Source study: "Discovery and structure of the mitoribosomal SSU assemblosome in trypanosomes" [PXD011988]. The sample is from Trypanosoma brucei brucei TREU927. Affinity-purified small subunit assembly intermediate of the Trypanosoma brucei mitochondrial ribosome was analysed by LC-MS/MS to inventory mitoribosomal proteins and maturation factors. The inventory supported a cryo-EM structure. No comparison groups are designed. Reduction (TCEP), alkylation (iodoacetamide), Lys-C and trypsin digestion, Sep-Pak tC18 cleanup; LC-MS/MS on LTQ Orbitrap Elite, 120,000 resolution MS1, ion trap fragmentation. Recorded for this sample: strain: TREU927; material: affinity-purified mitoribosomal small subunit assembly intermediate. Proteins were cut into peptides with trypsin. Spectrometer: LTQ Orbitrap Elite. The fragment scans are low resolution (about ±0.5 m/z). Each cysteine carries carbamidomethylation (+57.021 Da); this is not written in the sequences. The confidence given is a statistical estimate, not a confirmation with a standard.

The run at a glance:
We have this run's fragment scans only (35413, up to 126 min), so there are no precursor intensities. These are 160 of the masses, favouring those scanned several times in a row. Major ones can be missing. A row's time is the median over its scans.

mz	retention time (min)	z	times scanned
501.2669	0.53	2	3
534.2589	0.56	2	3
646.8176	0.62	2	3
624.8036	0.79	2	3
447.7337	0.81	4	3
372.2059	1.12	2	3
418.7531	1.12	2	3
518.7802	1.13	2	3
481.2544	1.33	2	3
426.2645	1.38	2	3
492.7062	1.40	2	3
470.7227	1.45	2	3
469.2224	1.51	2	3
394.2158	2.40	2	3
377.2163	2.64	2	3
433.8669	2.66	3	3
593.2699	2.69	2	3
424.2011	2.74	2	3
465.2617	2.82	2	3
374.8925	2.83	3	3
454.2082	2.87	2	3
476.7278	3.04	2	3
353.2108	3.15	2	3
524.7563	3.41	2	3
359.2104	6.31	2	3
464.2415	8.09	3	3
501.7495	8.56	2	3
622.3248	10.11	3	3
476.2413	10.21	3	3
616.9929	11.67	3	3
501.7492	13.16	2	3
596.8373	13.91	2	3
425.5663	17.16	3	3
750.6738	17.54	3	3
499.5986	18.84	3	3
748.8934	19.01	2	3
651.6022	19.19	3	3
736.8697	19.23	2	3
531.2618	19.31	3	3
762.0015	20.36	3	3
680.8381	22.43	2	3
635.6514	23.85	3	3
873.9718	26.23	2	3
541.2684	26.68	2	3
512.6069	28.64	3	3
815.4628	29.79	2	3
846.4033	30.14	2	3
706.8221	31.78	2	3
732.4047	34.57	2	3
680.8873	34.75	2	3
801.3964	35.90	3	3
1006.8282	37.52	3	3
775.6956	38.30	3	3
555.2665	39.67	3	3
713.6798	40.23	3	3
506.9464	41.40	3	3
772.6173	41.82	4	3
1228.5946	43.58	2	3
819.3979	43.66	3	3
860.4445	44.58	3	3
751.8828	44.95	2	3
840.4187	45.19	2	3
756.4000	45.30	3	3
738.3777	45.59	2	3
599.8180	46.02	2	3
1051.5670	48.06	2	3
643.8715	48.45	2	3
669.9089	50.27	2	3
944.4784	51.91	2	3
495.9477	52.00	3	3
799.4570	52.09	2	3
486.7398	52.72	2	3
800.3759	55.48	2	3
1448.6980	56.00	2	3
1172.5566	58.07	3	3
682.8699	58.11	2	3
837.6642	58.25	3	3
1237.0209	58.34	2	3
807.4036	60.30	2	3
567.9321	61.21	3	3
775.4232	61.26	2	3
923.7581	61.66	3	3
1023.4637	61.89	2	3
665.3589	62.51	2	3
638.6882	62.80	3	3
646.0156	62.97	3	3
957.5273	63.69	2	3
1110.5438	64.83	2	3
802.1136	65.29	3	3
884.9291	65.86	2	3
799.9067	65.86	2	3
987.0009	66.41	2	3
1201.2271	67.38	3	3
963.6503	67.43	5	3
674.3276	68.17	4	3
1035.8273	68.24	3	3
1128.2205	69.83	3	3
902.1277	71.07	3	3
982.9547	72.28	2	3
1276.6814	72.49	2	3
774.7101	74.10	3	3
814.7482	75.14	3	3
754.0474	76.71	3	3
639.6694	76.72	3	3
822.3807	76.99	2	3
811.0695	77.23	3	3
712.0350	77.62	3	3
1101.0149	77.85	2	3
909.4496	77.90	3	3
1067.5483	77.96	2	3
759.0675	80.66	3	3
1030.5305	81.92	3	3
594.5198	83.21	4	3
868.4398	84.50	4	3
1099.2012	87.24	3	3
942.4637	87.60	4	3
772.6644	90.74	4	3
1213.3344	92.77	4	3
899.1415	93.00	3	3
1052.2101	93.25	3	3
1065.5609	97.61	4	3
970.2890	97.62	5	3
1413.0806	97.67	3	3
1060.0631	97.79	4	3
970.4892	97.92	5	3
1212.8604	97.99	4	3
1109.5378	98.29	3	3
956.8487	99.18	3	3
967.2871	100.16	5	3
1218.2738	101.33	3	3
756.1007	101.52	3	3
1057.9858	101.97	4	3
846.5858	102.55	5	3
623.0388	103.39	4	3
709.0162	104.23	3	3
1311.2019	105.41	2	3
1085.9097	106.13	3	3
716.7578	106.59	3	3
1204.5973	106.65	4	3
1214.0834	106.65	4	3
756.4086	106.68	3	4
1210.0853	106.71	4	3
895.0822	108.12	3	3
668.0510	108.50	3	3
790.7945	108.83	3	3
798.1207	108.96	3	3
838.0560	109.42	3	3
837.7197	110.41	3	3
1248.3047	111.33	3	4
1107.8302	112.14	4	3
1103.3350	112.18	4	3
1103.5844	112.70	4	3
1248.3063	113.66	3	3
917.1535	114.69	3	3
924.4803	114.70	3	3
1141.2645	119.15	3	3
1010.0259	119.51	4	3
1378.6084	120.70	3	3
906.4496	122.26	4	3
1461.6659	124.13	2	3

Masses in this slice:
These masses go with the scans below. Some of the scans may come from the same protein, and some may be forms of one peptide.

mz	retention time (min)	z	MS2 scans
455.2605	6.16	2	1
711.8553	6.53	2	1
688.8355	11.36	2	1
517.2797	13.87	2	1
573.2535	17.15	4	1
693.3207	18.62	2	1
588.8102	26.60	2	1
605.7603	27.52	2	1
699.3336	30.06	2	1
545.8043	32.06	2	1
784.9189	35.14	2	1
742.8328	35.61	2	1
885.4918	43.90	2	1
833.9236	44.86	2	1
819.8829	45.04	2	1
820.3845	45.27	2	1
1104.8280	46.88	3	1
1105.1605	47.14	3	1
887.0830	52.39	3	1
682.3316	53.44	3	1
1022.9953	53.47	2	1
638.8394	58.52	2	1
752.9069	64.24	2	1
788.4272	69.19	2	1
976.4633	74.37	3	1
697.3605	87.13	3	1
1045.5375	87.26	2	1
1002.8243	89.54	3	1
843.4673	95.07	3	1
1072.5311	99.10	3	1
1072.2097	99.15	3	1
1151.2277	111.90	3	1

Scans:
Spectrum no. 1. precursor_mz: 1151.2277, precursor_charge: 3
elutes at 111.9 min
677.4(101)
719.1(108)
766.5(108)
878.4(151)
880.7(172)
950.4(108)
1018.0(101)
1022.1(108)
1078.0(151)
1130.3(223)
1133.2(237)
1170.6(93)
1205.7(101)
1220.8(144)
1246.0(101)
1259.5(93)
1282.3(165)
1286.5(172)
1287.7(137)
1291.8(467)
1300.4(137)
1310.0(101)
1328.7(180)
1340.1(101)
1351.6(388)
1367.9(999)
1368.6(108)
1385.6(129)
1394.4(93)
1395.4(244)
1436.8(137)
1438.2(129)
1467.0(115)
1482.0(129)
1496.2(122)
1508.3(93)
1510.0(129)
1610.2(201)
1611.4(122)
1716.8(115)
Putative IDs: unassigned

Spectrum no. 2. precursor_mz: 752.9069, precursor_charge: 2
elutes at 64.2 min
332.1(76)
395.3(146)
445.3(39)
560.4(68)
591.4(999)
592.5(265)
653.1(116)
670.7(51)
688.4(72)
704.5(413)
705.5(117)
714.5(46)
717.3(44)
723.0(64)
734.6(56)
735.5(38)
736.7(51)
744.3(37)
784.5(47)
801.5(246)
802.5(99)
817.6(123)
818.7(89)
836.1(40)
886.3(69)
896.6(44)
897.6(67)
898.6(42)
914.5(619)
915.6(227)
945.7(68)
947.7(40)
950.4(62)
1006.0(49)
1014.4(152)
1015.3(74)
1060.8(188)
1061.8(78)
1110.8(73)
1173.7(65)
Putative IDs: {"AEMIDQIIPVFTK": 0.99}
Source protein: RNA editing 3' exouridylylase MP99 (Tb10.70.3850, Q38BP2)
Annotation: b3+ (332.1), y3+ (395.3), b4+ (445.3), b5+ (560.4), y5+ (591.4), y5+ iso1 (592.5), y11++ (653.1), b6+ (688.4), y6+ (704.5), y6+ iso1 (705.5), b7-NH3+ (784.5), b7+ (801.5), b7+ iso1 (802.5), y7+ (817.6), b8-H2O+ (896.6), b8-NH3+ (897.6), b8-NH3+ iso1 (898.6), b8+ (914.5), b8+ iso1 (915.6), y8+ (945.7), y9+ (1060.8), y9+ iso1 (1061.8), b10+ (1110.8), y10+ (1173.7)

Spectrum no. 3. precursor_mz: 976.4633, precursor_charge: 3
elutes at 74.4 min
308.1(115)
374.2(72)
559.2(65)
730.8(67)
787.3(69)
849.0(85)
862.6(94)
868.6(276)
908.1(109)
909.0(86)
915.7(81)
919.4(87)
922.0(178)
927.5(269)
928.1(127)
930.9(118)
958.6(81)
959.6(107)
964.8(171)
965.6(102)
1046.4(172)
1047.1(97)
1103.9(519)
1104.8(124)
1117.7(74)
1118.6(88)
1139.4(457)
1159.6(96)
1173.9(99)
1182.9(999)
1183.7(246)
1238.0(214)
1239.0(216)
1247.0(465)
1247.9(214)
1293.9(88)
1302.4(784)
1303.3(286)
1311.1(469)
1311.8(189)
Putative IDs: {"FCQQSADYLEILLQTHSMICDGGIK": 0.99}
Source protein: RNA editing 3' exouridylylase MP99 (Tb10.70.3850, Q38BP2)
Annotation: b2+ (308.1), y4+ (374.2), y10++ (559.2), y13++ (730.8), y14++ (787.3), y16++ (908.1), y24+++ (927.5), y17++ (964.8), y18++ (1046.4), y19++ (1103.9), y10+ (1117.7), y20++ (1139.4), y21++ (1182.9), y22++ (1247.0), y23++ (1311.1)

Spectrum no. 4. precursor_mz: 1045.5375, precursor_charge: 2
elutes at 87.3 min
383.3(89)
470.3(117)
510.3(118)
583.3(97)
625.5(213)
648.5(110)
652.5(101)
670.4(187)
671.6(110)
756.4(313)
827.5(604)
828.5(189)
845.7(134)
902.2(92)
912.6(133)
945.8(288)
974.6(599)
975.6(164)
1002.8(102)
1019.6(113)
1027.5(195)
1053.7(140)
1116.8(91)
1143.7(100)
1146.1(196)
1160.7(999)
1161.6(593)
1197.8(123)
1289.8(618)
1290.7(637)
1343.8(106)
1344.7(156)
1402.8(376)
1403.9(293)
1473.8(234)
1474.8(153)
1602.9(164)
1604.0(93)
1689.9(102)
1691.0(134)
Putative IDs: {"SLSLSEALEWFAMDHLLK": 0.99}
Source protein: RNA editing 3' exouridylylase MP99 (Tb10.70.3850, Q38BP2)
Annotation: b4-H2O+ (383.3), b5-H2O+ (470.3), y4+ (510.3), y5+ (625.5), b7-H2O+ (670.4), y6+ (756.4), y7+ (827.5), y7+ iso1 (828.5), y14++ (845.7), y15++ (902.2), b9-H2O+ (912.6), y16++ (945.8), y8+ (974.6), y8+ iso1 (975.6), b10+ (1116.8), y9-NH3+ (1143.7), y9+ (1160.7), y9+ iso1 (1161.6), y10+ (1289.8), y11+ (1402.8), y11+ iso1 (1403.9), y12+ (1473.8), y12+ iso1 (1474.8), y13+ (1602.9), y13+ iso1 (1604.0), y14+ (1689.9)

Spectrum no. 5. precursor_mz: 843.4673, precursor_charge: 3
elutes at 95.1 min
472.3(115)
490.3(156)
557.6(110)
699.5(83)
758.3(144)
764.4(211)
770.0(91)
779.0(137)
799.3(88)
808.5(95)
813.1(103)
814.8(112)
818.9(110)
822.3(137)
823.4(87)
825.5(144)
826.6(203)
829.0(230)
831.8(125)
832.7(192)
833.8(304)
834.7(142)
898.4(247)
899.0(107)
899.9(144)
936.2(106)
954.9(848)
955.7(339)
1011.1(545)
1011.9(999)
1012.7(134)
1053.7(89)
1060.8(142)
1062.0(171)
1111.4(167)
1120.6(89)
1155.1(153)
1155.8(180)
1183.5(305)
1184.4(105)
Putative IDs: {"YGSTVLLEEMLELIDVPVPVRR": 0.90}
Source protein: Uncharacterized protein (Tb04.1H19.400, Q584G2)
Annotation: b5-H2O+ (490.3), y14++ (833.8), y15++ (898.4), y16++ (954.9), y17++ (1011.1), y18++ (1060.8), y19++ (1111.4), y20++ (1155.1), y21++ (1183.5)

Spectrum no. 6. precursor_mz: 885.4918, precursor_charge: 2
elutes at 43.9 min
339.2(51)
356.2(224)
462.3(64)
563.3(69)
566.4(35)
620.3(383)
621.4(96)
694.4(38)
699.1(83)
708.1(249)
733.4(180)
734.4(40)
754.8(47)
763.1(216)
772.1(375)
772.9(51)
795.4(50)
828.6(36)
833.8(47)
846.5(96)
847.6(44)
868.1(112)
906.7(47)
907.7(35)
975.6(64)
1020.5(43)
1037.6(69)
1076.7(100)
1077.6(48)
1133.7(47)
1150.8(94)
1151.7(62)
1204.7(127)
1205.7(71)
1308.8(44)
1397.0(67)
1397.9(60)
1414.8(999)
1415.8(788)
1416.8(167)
Putative IDs: {"NLQPIQTEIIGTTSVR": 0.99}
Source protein: RNA editing 3' exouridylylase MP99 (Tb10.70.3850, Q38BP2)
Annotation: b3-NH3+ (339.2), b3+ (356.2), y4+ (462.3), y5+ (563.3), b5+ (566.4), y6+ (620.3), y6+ iso1 (621.4), b6+ (694.4), y13-H2O++ (699.1), y13++ (708.1), y7+ (733.4), y7+ iso1 (734.4), y14-H2O++ (763.1), y14++ (772.1), b7+ (795.4), y8+ (846.5), y8+ iso1 (847.6), y9+ (975.6), b9-NH3+ (1020.5), b9+ (1037.6), y10+ (1076.7), y10+ iso1 (1077.6), b10-NH3+ (1133.7), b10+ (1150.8), b10+ iso1 (1151.7), y11+ (1204.7), y11+ iso1 (1205.7), b12+ (1308.8), y13+ (1414.8), y13+ iso1 (1415.8)

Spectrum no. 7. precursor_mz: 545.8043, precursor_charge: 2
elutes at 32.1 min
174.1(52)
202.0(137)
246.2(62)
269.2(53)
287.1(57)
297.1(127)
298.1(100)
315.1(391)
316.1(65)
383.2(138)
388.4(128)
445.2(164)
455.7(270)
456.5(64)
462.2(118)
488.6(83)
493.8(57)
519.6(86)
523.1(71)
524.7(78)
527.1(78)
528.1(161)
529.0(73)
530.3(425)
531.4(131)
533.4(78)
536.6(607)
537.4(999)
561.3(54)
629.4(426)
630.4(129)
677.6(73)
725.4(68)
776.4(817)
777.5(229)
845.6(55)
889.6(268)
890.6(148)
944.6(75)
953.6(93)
Putative IDs: {"NSLFVFHVK": 0.99}
Source protein: RNA editing 3' exouridylylase MP99 (Tb10.70.3850, Q38BP2)
Annotation: a2+ (174.1), b2+ (202.0), y2+ (246.2), a3+ (287.1), b3-H2O+ (297.1), b3+ (315.1), y3+ (383.2), b4-NH3+ or y7++ (445.2), b4+ (462.2), y4+ (530.3), y4+ iso1 (531.4), a5+ (533.4), precursor-H2O++ (536.6), b5+ (561.3), y5+ (629.4), y5+ iso1 (630.4), y6+ (776.4), y6+ iso1 (777.5), b7+ (845.6), y7+ (889.6), y7+ iso1 (890.6), b8+ (944.6)

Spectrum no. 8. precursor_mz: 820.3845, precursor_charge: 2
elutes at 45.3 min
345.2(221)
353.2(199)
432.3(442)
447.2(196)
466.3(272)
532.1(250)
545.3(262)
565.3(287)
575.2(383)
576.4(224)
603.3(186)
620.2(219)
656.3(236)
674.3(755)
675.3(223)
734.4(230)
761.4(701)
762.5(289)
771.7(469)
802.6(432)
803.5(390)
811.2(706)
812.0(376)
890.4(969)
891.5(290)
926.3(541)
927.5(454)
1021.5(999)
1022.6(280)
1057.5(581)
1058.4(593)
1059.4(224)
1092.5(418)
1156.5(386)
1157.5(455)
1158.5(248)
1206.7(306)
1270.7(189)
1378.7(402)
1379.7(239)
Putative IDs: {"QAGLIVMGDFNDCAK picked at isotope +1": 0.55, "something unlisted": 0.45}
Source protein: RNA editing 3' exouridylylase MP99 (Tb10.70.3850, Q38BP2), if the peptide is right
Annotation: b4-NH3+ (353.2), b5-NH3+ (466.3), b6-NH3+ (565.3), precursor-H2O++ (811.2), y8+ (926.3), y9+ (1057.5), y10+ (1156.5)

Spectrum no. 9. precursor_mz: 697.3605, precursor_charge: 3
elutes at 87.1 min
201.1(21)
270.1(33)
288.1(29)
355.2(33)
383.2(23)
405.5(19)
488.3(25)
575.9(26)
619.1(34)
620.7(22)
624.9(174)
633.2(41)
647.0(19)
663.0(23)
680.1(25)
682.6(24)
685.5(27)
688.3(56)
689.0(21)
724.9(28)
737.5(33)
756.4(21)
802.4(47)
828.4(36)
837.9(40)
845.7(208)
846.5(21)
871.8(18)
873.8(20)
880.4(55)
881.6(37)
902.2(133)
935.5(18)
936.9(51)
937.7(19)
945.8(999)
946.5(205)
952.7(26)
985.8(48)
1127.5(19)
Same neutral mass as scan 4, in a different charge state and at about the same time. Shared peaks include scan 4's y6+, y14++, y15++ and y16++.
Putative IDs: {"SLSLSEALEWFAMDHLLK": 0.90}
Source protein: RNA editing 3' exouridylylase MP99 (Tb10.70.3850, Q38BP2)
Annotation: b2+ (201.1), b3-H2O+ (270.1), b3+ (288.1), y3-H2O+ (355.2), b4-H2O+ (383.2), b5+ (488.3), y16-H2O+++ (624.9), b7+ (688.3), y12++ (737.5), y6+ (756.4), y14++ (845.7), y15++ (902.2), y16++ (945.8)

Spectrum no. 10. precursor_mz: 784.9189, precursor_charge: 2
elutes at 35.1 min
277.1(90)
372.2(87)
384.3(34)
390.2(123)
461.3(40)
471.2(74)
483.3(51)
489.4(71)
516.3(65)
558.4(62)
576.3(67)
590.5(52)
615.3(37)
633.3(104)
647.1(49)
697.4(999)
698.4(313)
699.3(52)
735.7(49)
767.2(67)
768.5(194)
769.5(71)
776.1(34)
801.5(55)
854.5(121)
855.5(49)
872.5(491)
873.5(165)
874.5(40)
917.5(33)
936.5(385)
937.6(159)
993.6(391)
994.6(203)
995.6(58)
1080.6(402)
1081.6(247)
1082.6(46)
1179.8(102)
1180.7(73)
Putative IDs: {"EFIVSGPAAPGPVEAK": 0.90}
Source protein: RNA editing 3' exouridylylase MP99 (Tb10.70.3850, Q38BP2)
Annotation: b2+ (277.1), b3-H2O+ (372.2), b3+ (390.2), a4+ (461.3), b4-H2O+ (471.2), b4+ (489.4), b5-H2O+ (558.4), b5+ (576.3), y13++ (590.5), b6-H2O+ (615.3), b6+ (633.3), y14++ (647.1), y7+ (697.4), y7+ iso1 (698.4), y8+ (768.5), y8+ iso1 (769.5), precursor-H2O++ (776.1), b8+ (801.5), b9-H2O+ (854.5), b9-H2O+ iso1 (855.5), b9+ (872.5), b9+ iso1 (873.5), y10+ (936.5), y10+ iso1 (937.6), y11+ (993.6), y11+ iso1 (994.6), y12+ (1080.6), y12+ iso1 (1081.6), y13+ (1179.8), y13+ iso1 (1180.7)

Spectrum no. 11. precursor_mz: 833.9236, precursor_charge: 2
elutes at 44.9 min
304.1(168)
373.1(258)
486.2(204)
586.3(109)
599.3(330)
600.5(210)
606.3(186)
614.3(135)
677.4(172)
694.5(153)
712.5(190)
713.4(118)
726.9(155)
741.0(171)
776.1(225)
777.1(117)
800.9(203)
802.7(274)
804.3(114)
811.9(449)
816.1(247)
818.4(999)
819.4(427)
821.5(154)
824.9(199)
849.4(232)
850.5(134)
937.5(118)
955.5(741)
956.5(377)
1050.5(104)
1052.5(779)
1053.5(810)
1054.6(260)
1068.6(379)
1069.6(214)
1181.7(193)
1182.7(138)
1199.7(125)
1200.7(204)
Putative IDs: {"DAWLLLHPDEGVSSK": 0.99}
Source protein: RNA editing 3' exouridylylase MP99 (Tb10.70.3850, Q38BP2)
Annotation: y3-NH3+ (304.1), b3+ (373.1), b4+ (486.2), b5+ (599.3), y6+ (606.3), b6-H2O+ (694.5), b6+ (712.5), y13++ (741.0), y8+ (818.4), y8+ iso1 (819.4), a7+ (821.5), precursor-H2O++ (824.9), b7+ (849.4), b7+ iso1 (850.5), y9-H2O+ (937.5), y9+ (955.5), y9+ iso1 (956.5), y10+ (1068.6), y10+ iso1 (1069.6), y11+ (1181.7), y11+ iso1 (1182.7)

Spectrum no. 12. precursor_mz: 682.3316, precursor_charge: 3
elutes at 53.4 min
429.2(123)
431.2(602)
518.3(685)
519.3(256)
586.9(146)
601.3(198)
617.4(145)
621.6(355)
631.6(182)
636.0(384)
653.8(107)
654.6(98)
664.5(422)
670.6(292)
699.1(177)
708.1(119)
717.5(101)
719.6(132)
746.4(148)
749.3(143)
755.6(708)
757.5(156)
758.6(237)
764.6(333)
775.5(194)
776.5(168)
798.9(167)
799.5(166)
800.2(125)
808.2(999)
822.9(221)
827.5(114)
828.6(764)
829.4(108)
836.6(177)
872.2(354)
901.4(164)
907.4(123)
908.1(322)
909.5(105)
Putative IDs: {"SGWGFDHVAVDVGSLSGAAGR": 0.99}
Source protein: RNA editing 3' exouridylylase MP99 (Tb10.70.3850, Q38BP2)
Annotation: y5+ (431.2), y6+ (518.3), y6+ iso1 (519.3), y7+ (631.6), b12++ (636.0), b13++ (664.5), b14++ (708.1), b15-H2O++ or y16++ (755.6), y9-H2O+ (757.5), b15++ (764.6), y9+ (775.5), b16++ (808.2), b17++ (836.6), b18++ (872.2), b19++ (907.4)

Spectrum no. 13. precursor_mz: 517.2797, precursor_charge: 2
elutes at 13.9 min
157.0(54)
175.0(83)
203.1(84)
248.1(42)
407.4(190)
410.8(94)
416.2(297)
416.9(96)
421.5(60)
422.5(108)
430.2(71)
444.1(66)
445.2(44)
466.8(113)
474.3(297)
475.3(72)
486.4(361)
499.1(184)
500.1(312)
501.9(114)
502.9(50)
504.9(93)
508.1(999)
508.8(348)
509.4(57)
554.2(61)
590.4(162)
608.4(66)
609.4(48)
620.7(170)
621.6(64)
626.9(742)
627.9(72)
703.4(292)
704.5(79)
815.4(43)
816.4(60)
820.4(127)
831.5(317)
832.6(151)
Putative IDs: {"TTQLDNLTK": 0.99}
Source protein: RNA editing 3' exouridylylase MP99 (Tb10.70.3850, Q38BP2)
Annotation: a2+ (175.0), b2+ (203.1), y2+ (248.1), y7-H2O++ (407.4), y7++ or a4+ (416.2), y8++ (466.8), precursor-H2O++ (508.1), y5+ (590.4), y6+ (703.4), y6+ iso1 (704.5), y7+ (831.5), y7+ iso1 (832.6)

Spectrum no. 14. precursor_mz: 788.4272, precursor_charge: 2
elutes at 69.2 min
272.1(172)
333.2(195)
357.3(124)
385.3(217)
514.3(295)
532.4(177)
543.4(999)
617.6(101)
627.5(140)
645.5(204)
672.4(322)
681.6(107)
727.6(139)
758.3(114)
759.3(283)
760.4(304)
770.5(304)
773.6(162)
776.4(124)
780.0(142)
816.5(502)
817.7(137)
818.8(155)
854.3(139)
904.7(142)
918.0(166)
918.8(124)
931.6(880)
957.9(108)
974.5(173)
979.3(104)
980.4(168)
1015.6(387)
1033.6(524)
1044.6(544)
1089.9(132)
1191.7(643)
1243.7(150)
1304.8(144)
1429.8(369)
Putative IDs: {"SLAIFIDGSEPLWK": 0.99}
Source protein: RNA editing 3' exouridylylase MP99 (Tb10.70.3850, Q38BP2)
Annotation: b3+ (272.1), y2+ (333.2), a4+ (357.3), b4+ (385.3), b5-H2O+ (514.3), b5+ (532.4), y4+ (543.4), b6-H2O+ (627.5), b6+ (645.5), y5+ (672.4), b7+ (760.4), y7+ (816.5), y7+ iso1 (817.7), y8+ (931.6), b10-H2O+ (1015.6), b10+ (1033.6), y9+ (1044.6), y10+ (1191.7), b12+ (1243.7), y11+ (1304.8), b13+ (1429.8)

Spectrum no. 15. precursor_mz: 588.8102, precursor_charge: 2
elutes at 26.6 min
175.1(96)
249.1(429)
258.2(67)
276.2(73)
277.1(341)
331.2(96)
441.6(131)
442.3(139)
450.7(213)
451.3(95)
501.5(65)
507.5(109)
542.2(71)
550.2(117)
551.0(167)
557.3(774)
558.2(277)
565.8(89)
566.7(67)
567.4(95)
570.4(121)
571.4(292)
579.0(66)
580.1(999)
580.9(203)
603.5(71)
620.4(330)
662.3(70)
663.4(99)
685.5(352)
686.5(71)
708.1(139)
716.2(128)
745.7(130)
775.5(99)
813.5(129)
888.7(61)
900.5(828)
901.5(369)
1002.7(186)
Putative IDs: {"YLSQQPWVR": 0.99}
Source protein: RNA editing 3' exouridylylase MP99 (Tb10.70.3850, Q38BP2)
Annotation: y1+ (175.1), a2+ (249.1), b2+ (277.1), y3-H2O+ (442.3), y7++ (450.7), y8++ (507.5), y4+ (557.3), y4+ iso1 (558.2), precursor-H2O++ (580.1), b5-NH3+ (603.5), b5+ (620.4), y5+ (685.5), y5+ iso1 (686.5), y6+ (813.5), y7+ (900.5), y7+ iso1 (901.5), b8+ (1002.7)

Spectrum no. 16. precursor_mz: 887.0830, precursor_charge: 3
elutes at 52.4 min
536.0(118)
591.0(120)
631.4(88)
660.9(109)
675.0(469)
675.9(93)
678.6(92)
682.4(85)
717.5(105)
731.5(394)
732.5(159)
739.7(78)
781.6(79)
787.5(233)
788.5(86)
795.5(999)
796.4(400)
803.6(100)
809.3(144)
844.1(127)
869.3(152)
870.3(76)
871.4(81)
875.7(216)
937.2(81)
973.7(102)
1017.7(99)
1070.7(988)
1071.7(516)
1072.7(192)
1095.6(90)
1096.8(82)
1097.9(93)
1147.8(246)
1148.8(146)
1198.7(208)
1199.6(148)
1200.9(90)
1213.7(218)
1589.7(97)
Putative IDs: {"YAMTCCEHSHAIQPWGVMLLVR": 0.90}
Source protein: RNA editing 3' exouridylylase MP99 (Tb10.70.3850, Q38BP2)
Annotation: y9++ (536.0), y5+ (631.4), b11++ (675.0), y17+++ (678.6), b12++ (731.5), y7+ (787.5), y7+ iso1 (788.5), b13++ (795.5), y20+++ (809.3), b14++ (844.1), y16++ or b15++ (937.2), y8+ (973.7), y9+ (1070.7), y9+ iso1 (1071.7), y19++ (1147.8), y10+ (1198.7), y10+ iso1 (1199.6), b13+ (1589.7)

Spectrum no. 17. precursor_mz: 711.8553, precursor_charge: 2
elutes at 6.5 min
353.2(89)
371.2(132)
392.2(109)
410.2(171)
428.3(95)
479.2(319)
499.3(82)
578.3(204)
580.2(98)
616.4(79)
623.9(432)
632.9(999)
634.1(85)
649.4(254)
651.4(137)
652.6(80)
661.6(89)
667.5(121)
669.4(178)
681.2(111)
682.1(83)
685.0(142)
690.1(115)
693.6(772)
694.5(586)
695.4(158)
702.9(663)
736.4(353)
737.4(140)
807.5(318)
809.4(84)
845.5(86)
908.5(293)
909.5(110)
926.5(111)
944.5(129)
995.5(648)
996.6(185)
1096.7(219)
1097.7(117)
Putative IDs: none found

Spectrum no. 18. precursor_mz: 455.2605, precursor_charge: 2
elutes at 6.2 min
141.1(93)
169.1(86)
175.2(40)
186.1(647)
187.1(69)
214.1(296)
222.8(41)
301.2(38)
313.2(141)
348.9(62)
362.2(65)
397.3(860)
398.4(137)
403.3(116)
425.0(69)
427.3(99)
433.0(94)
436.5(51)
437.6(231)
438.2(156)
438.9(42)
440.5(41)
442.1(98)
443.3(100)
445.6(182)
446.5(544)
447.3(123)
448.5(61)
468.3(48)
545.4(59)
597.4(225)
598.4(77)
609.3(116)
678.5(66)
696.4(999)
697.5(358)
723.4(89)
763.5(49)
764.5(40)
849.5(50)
Putative IDs: {"NVVEALHK": 0.99}
Source protein: RNA editing 3' exouridylylase MP99 (Tb10.70.3850, Q38BP2)
Annotation: a2+ (186.1), b2+ (214.1), b3+ (313.2), y6++ (348.9), y3+ (397.3), b4+ (442.1), precursor-H2O++ (446.5), y4+ (468.3), y5+ (597.4), b6-NH3+ (609.3), y6-H2O+ (678.5), y6+ (696.4), y6+ iso1 (697.5), b7+ (763.5)

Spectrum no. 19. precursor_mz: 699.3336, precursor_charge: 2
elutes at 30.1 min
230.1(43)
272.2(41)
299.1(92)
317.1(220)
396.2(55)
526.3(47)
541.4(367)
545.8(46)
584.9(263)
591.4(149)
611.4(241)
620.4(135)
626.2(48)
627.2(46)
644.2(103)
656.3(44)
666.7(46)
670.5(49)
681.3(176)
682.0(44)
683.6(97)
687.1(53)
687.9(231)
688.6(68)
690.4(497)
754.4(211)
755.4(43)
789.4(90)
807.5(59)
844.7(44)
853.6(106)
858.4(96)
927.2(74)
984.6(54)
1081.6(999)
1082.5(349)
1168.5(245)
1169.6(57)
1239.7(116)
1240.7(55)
Putative IDs: {"SAASPMVYSLEDK": 0.99}
Source protein: RNA editing 3' exouridylylase MP99 (Tb10.70.3850, Q38BP2)
Annotation: b3+ (230.1), b4-H2O+ (299.1), b4+ (317.1), b5-H2O+ (396.2), y9++ (541.4), y10++ (584.9), y5+ (591.4), y11-H2O++ (611.4), y11++ (620.4), b7-H2O+ (626.2), b7+ (644.2), precursor-H2O++ (690.4), y6+ (754.4), y6+ iso1 (755.4), b8-H2O+ (789.4), b8+ (807.5), y7+ (853.6), y8+ (984.6), y9+ (1081.6), y9+ iso1 (1082.5), y10+ (1168.5), y10+ iso1 (1169.6), y11+ (1239.7), y11+ iso1 (1240.7)

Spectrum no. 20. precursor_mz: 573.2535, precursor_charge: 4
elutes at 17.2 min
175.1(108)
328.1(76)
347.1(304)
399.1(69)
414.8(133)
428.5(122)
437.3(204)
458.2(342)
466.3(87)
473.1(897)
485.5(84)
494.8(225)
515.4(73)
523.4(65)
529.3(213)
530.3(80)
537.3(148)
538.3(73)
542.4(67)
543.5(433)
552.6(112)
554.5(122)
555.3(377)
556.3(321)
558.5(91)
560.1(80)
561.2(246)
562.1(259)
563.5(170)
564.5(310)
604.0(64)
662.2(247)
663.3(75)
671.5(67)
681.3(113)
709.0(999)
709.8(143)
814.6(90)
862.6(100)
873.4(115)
Putative IDs: {"TRDECPNPNCGAGVFMAQHK picked at isotope +1": 0.75, "TRDECPNPN(+0.98)CGAGVFMAQHK": 0.05, "something unlisted": 0.20}
Source protein: Ubiquitin-ribosomal protein eL40 fusion protein (Tb07.28B13.250, Q57WI3)
Annotation (first sequence): b7++ (437.3), y4-NH3+ (466.3), y13+++ (473.1), y9++ (494.8), y10++ (523.4), y15+++ (543.5), b5+ (662.2), b5+ iso1 (663.3), y13++ (709.0), y15++ (814.6), b7+ (873.4)

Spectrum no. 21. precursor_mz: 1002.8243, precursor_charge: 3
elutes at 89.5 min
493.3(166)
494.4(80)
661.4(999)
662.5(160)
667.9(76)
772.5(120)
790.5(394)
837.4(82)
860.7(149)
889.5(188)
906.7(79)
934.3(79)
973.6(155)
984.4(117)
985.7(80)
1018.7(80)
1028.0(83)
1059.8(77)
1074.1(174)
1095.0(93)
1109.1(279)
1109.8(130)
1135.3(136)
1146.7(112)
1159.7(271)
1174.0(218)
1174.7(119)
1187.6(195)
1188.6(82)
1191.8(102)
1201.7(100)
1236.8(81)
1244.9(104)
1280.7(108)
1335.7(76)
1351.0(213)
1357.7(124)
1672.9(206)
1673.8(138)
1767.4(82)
Putative IDs: {"YVALAQTLEGLDADVIGMQEVEPAWCK": 0.90}
Source protein: RNA editing 3' exouridylylase MP99 (Tb10.70.3850, Q38BP2)
Annotation: y3+ (493.3), y5+ (661.4), y5+ iso1 (662.5), y11++ (667.9), y6+ (790.5), b16++ (837.4), y7+ (889.5), y8+ or a10+ (1018.7), b20++ (1059.8), y19++ (1074.1), b21++ (1109.1), y9+ (1146.7), b11+ (1159.7), b22++ (1174.0), y23++ (1280.7), b25++ (1351.0), b16+ (1672.9), b16+ iso1 (1673.8)

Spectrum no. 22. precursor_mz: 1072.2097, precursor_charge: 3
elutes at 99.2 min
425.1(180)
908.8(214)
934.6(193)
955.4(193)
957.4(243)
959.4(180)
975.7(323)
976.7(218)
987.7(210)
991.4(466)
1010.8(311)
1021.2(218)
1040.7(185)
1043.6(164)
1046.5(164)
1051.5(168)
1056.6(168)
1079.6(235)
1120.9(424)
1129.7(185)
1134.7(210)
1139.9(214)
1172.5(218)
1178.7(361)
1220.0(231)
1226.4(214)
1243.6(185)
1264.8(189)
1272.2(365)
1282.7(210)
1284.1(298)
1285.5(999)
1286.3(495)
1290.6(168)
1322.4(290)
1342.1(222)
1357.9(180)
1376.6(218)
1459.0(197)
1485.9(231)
Putative IDs: {"TLSGQYDPLPPETSPEMAEIVSLLLSSDPK": 0.55, "something unlisted": 0.45}
Source protein: non-specific serine/threonine protein kinase (Tb10.70.0960, Q38B10), if the peptide is right
Annotation: y17++ (908.8), y9+ or y18++ (959.4), b9+ (975.7), b9+ iso1 (976.7), y10-H2O+ (1040.7), y21++ (1120.9), b22++ (1172.5), y12-H2O+ (1282.7), b24++ (1285.5), b25++ (1342.1), y14-NH3+ (1485.9)

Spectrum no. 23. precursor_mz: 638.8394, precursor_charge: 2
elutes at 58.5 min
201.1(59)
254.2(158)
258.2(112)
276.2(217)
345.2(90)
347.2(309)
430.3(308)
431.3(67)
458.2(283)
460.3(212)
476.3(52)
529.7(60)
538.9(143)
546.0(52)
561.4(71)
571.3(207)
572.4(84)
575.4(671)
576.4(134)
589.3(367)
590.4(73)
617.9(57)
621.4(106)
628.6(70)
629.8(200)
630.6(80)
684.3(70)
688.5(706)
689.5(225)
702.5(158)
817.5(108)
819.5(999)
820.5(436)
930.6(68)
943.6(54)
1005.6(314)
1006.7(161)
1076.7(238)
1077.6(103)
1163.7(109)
Putative IDs: {"LSAWMLDLATR": 0.99}
Source protein: RNA editing 3' exouridylylase MP99 (Tb10.70.3850, Q38BP2)
Annotation: b2+ (201.1), b3-H2O+ (254.2), y2-H2O+ (258.2), y2+ (276.2), y3+ (347.2), a4+ (430.3), b4+ (458.2), y4+ (460.3), y9++ (538.9), a5+ (561.4), b5-H2O+ (571.3), b5-H2O+ iso1 (572.4), y5+ (575.4), y5+ iso1 (576.4), b5+ (589.3), b5+ iso1 (590.4), precursor-H2O++ (629.8), b6-H2O+ (684.3), y6+ (688.5), y6+ iso1 (689.5), b6+ (702.5), b7+ (817.5), y7+ (819.5), y7+ iso1 (820.5), b8+ (930.6), y8+ (1005.6), y8+ iso1 (1006.7), y9+ (1076.7), y9+ iso1 (1077.6), y10+ (1163.7)

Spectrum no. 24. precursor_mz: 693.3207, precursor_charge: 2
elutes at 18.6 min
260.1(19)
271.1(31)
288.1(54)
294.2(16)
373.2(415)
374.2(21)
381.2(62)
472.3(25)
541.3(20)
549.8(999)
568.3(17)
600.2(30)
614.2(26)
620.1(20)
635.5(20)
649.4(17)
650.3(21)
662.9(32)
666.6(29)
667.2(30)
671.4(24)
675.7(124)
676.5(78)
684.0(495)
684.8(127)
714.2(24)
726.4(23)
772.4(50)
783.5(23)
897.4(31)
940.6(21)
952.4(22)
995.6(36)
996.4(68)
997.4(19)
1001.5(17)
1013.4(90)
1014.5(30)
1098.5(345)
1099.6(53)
Putative IDs: {"WTPNDNDAVPEK": 0.99}
Source protein: RNA editing 3' exouridylylase MP99 (Tb10.70.3850, Q38BP2)
Annotation: a2+ (260.1), b2-NH3+ (271.1), b2+ (288.1), y3+ (373.2), y3+ iso1 (374.2), y4+ (472.3), y10++ (549.8), y11++ (600.2), b5+ (614.2), precursor-H2O++ (684.0), y7+ (772.4), b8-NH3+ (897.4), b9-H2O+ (995.6), b9-NH3+ (996.4), b9-NH3+ iso1 (997.4), b9+ (1013.4), b9+ iso1 (1014.5), y10+ (1098.5), y10+ iso1 (1099.6)

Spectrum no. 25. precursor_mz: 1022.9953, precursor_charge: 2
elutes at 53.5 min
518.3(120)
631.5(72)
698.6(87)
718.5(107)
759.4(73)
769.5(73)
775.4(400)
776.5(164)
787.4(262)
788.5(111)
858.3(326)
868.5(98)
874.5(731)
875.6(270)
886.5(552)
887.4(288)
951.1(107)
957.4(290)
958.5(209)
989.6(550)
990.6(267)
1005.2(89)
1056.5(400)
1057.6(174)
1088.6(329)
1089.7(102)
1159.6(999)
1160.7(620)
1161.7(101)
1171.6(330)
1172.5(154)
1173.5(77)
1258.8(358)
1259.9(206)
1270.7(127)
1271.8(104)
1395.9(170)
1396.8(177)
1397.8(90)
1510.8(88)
The same neutral mass as scan 12, at another charge and at about the same time. The peaks in common include scan 12's y6+, y7+ and y9+.
Putative IDs: {"SGWGFDHVAVDVGSLSGAAGR": 0.99}
Source protein: RNA editing 3' exouridylylase MP99 (Tb10.70.3850, Q38BP2)
Annotation: y6+ (518.3), y7+ (631.5), y15++ (698.6), y8+ (718.5), a7+ (759.4), b7-H2O+ (769.5), y9+ (775.4), y9+ iso1 (776.5), b7+ (787.4), b7+ iso1 (788.5), y18++ (858.3), b8-H2O+ (868.5), y10+ (874.5), y10+ iso1 (875.6), b8+ (886.5), b8+ iso1 (887.4), y19++ (951.1), b9+ (957.4), b9+ iso1 (958.5), y11+ (989.6), y11+ iso1 (990.6), b10+ (1056.5), b10+ iso1 (1057.6), y12+ (1088.6), y12+ iso1 (1089.7), y13+ (1159.6), y13+ iso1 (1160.7), b11+ (1171.6), b11+ iso1 (1172.5), y14+ (1258.8), y14+ iso1 (1259.9), b12+ (1270.7), b12+ iso1 (1271.8), y15+ (1395.9), y16+ (1510.8)

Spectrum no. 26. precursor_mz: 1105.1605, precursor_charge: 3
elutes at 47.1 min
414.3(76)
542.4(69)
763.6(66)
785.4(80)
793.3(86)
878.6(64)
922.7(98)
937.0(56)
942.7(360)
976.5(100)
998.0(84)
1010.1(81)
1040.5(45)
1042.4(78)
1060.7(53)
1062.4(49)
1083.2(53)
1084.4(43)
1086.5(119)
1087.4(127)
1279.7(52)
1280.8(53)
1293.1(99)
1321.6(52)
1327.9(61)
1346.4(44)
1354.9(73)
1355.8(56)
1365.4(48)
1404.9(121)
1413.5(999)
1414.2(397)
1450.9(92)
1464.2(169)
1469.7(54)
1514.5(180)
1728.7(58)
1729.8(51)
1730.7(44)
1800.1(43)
Putative IDs: {"DGITTPSGGGN(+0.98)EDGWLETPCHELAGSSANPASK": 0.35, "DGITTPSGGGNEDGWLETPCHELAGSSAN(+0.98)PASK": 0.35, "something unlisted": 0.30}
Source protein: RNA editing 3' exouridylylase MP99 (Tb10.70.3850, Q38BP2), if the peptide is right
Annotation (first sequence): y15++ (763.6), y17++ (878.6), y28+++ (942.7), y29+++ (976.5), y30+++ (1010.1), b21-H2O++ (1083.2), b12+ (1087.4), y25++ (1293.1), y26++ (1321.6), y27++ (1365.4), y28-H2O++ (1404.9), y28++ (1413.5), y29++ (1464.2), y30++ (1514.5)

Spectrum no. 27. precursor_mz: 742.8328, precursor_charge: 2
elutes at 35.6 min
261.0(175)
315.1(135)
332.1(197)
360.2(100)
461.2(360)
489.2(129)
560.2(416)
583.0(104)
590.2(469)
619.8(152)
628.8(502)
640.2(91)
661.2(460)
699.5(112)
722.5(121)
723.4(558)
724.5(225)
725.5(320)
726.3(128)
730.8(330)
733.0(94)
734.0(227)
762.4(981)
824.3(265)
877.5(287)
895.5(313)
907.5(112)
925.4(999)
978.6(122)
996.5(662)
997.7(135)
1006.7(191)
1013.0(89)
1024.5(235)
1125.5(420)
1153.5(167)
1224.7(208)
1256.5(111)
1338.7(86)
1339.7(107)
Putative IDs: {"DLMEAYTAEEANK": 0.99}
Source protein: RNA editing 3' exouridylylase MP99 (Tb10.70.3850, Q38BP2)
Annotation: y2+ (261.0), y3-NH3+ (315.1), a3+ or y3+ (332.1), b3+ (360.2), y4+ (461.2), b4+ (489.2), b5+ (560.2), y5+ (590.2), y11-H2O++ (619.8), y11++ (628.8), y6+ (661.2), b6+ (723.4), b6+ iso1 (724.5), precursor-H2O++ (734.0), y7+ (762.4), b7+ (824.3), b8+ (895.5), y8+ (925.4), y9+ (996.5), b9+ (1024.5), y10+ (1125.5), b10+ (1153.5), y11+ (1256.5), b12+ (1338.7)

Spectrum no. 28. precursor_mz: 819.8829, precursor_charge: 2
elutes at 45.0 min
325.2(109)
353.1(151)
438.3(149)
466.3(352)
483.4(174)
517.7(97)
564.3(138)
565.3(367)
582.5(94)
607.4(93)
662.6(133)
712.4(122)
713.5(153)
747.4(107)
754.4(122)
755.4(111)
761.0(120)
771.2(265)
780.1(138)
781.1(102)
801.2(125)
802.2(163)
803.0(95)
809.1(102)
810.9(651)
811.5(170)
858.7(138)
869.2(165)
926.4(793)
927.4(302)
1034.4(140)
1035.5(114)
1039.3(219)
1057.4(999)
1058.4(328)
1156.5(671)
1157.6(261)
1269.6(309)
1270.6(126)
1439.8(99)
Putative IDs: {"QAGLIVMGDFNDCAK": 0.99}
Source protein: RNA editing 3' exouridylylase MP99 (Tb10.70.3850, Q38BP2)
Annotation: b4-NH3+ (353.1), b5-NH3+ (466.3), b5+ (483.4), b6-H2O+ (564.3), b6-NH3+ (565.3), b6+ (582.5), y5+ (607.4), b7+ (713.5), y6+ (754.4), precursor-H2O++ (810.9), y7+ (869.2), y8+ (926.4), y8+ iso1 (927.4), y9+ (1057.4), y9+ iso1 (1058.4), y10+ (1156.5), y10+ iso1 (1157.6), y11+ (1269.6), y11+ iso1 (1270.6), y13+ (1439.8)

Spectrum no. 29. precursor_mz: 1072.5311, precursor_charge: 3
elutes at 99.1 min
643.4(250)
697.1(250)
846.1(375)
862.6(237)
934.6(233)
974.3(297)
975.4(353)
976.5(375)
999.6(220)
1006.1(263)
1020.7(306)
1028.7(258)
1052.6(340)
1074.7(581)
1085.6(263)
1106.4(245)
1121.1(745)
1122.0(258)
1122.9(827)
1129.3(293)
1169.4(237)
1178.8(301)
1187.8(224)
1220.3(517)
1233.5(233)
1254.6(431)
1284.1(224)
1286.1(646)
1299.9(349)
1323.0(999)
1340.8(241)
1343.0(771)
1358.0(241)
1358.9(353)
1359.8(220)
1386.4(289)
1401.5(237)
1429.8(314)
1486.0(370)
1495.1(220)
Putative IDs: no reliable match

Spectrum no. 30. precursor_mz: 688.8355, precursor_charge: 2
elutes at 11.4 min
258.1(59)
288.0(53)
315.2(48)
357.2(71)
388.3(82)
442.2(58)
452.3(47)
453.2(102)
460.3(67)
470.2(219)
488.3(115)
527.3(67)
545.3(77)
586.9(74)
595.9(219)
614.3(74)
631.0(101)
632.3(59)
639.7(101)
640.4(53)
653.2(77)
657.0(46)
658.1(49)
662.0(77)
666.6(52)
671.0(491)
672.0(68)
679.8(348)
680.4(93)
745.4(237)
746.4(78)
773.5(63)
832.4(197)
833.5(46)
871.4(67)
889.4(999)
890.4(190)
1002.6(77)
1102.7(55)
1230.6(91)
Putative IDs: {"GETSIGSGGNELQK": 0.99}
Source protein: RNA editing 3' exouridylylase MP99 (Tb10.70.3850, Q38BP2)
Annotation: y2-NH3+ (258.1), b3+ (288.0), b4-H2O+ (357.2), y3+ (388.3), a5+ (460.3), b5-H2O+ (470.2), b5+ (488.3), b6-H2O+ (527.3), b6+ (545.3), y12-H2O++ (586.9), y12++ (595.9), b7+ (632.3), precursor-H2O++ (679.8), y7+ (745.4), y8+ (832.4), y8+ iso1 (833.5), y9-H2O+ (871.4), y9+ (889.4), y9+ iso1 (890.4), y10+ (1002.6), b12+ (1102.7), b13+ (1230.6)

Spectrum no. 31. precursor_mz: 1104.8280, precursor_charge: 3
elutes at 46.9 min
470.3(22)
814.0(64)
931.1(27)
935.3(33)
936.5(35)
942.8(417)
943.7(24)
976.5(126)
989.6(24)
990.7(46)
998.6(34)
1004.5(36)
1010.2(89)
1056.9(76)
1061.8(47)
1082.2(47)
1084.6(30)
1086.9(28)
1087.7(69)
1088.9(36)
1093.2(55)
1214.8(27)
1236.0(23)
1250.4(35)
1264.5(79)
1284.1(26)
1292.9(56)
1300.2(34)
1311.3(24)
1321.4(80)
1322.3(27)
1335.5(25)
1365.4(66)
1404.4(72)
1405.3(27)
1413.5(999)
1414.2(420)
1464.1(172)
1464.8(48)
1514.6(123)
Putative IDs: {"DGITTPSGGGNEDGWLETPCHELAGSSANPASK": 0.90}
Source protein: RNA editing 3' exouridylylase MP99 (Tb10.70.3850, Q38BP2)
Annotation: b5-H2O+ (470.3), y16++ (814.0), b19++ or y28+++ (942.8), y29+++ (976.5), y30+++ (1010.2), y26++ (1321.4), y28++ (1413.5), y29++ (1464.1), y30++ (1514.6)

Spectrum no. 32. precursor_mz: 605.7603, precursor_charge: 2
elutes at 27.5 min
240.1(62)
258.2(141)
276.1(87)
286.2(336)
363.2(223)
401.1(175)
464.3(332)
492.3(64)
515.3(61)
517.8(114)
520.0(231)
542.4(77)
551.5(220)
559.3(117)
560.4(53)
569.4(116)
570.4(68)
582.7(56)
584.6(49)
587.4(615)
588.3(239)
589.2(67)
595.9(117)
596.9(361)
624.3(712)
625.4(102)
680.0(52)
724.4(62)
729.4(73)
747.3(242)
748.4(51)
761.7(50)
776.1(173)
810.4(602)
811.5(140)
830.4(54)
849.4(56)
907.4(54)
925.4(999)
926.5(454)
Putative IDs: {"DGIDWCTSTR": 0.99}
Source protein: RNA editing 3' exouridylylase MP99 (Tb10.70.3850, Q38BP2)
Annotation: a3+ or y2-H2O+ (258.2), y2+ (276.1), b3+ (286.2), y3+ (363.2), b4+ (401.1), y4+ (464.3), y8++ (520.0), a5+ (559.3), b5-H2O+ (569.4), b5+ (587.4), b5+ iso1 (588.3), precursor-H2O++ (596.9), y5+ (624.3), y5+ iso1 (625.4), b6-H2O+ (729.4), b6+ (747.3), b6+ iso1 (748.4), y6+ (810.4), y6+ iso1 (811.5), b7-H2O+ (830.4), y7+ (925.4), y7+ iso1 (926.5)

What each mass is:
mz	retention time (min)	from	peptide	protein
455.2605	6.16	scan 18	NVVEALHK	RNA editing 3' exouridylylase MP99 (Q38BP2)
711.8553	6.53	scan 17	unlabelled	-
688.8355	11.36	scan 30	GETSIGSGGNELQK	RNA editing 3' exouridylylase MP99 (Q38BP2)
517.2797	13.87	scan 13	TTQLDNLTK	RNA editing 3' exouridylylase MP99 (Q38BP2)
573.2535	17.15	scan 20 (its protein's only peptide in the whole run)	TRDECPNPNCGAGVFMAQHK picked at isotope +1 (uncertain)	Tb07.28B13.250 (rests on one peptide)
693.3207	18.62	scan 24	WTPNDNDAVPEK	RNA editing 3' exouridylylase MP99 (Q38BP2)
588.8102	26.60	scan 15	YLSQQPWVR	RNA editing 3' exouridylylase MP99 (Q38BP2)
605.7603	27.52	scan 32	DGIDWCTSTR	RNA editing 3' exouridylylase MP99 (Q38BP2)
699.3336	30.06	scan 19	SAASPMVYSLEDK	RNA editing 3' exouridylylase MP99 (Q38BP2)
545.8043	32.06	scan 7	NSLFVFHVK	RNA editing 3' exouridylylase MP99 (Q38BP2)
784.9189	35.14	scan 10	EFIVSGPAAPGPVEAK	RNA editing 3' exouridylylase MP99 (Q38BP2)
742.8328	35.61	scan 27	DLMEAYTAEEANK	RNA editing 3' exouridylylase MP99 (Q38BP2)
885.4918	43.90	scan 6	NLQPIQTEIIGTTSVR	RNA editing 3' exouridylylase MP99 (Q38BP2)
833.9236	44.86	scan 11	DAWLLLHPDEGVSSK	RNA editing 3' exouridylylase MP99 (Q38BP2)
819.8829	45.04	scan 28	QAGLIVMGDFNDCAK	RNA editing 3' exouridylylase MP99 (Q38BP2)
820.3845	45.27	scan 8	QAGLIVMGDFNDCAK picked at isotope +1 (uncertain)	RNA editing 3' exouridylylase MP99 (Q38BP2), if the peptide is right
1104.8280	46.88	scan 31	DGITTPSGGGNEDGWLETPCHELAGSSANPASK	RNA editing 3' exouridylylase MP99 (Q38BP2)
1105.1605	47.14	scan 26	DGITTPSGGGN(+0.98)EDGWLETPCHELAGSSANPASK (only a guess)	RNA editing 3' exouridylylase MP99 (Q38BP2), if the peptide is right
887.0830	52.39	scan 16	YAMTCCEHSHAIQPWGVMLLVR	RNA editing 3' exouridylylase MP99 (Q38BP2)
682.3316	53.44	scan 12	SGWGFDHVAVDVGSLSGAAGR	RNA editing 3' exouridylylase MP99 (Q38BP2)
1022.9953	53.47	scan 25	SGWGFDHVAVDVGSLSGAAGR	RNA editing 3' exouridylylase MP99 (Q38BP2)
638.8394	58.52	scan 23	LSAWMLDLATR	RNA editing 3' exouridylylase MP99 (Q38BP2)
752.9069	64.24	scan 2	AEMIDQIIPVFTK	RNA editing 3' exouridylylase MP99 (Q38BP2)
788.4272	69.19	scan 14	SLAIFIDGSEPLWK	RNA editing 3' exouridylylase MP99 (Q38BP2)
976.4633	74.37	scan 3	FCQQSADYLEILLQTHSMICDGGIK	RNA editing 3' exouridylylase MP99 (Q38BP2)
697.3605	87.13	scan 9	SLSLSEALEWFAMDHLLK	RNA editing 3' exouridylylase MP99 (Q38BP2)
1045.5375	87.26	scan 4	SLSLSEALEWFAMDHLLK	RNA editing 3' exouridylylase MP99 (Q38BP2)
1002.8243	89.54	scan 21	YVALAQTLEGLDADVIGMQEVEPAWCK	RNA editing 3' exouridylylase MP99 (Q38BP2)
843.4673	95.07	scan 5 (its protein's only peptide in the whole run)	YGSTVLLEEMLELIDVPVPVRR	Tb04.1H19.400 (rests on one peptide)
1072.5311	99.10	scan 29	unlabelled	-
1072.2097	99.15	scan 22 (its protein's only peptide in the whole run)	TLSGQYDPLPPETSPEMAEIVSLLLSSDPK (uncertain)	non-specific serine/threonine protein kinase (Q38B10), if the peptide is right (rests on one peptide)
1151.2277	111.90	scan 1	unlabelled	-

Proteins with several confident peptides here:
- Scans 2, 3, 4, 6, 7, 9, 10, 11, 12, 13, 14, 15, 16, 18, 19, 21, 23, 24, 25, 27, 28, 30, 31 and 32: 22 peptides of RNA editing 3' exouridylylase MP99 (Tb10.70.3850, Q38BP2). These scans cover residues 30-50, 85-98, 117-129, 143-169, 236-267, 300-312, 349-373, 377-388, 447-459, 476-483, 571-612, 639-684, 687-708, 764-772, 784-798, 811-825 and 859-874 of its 907 residues. Scans 8 and 26 may belong here too.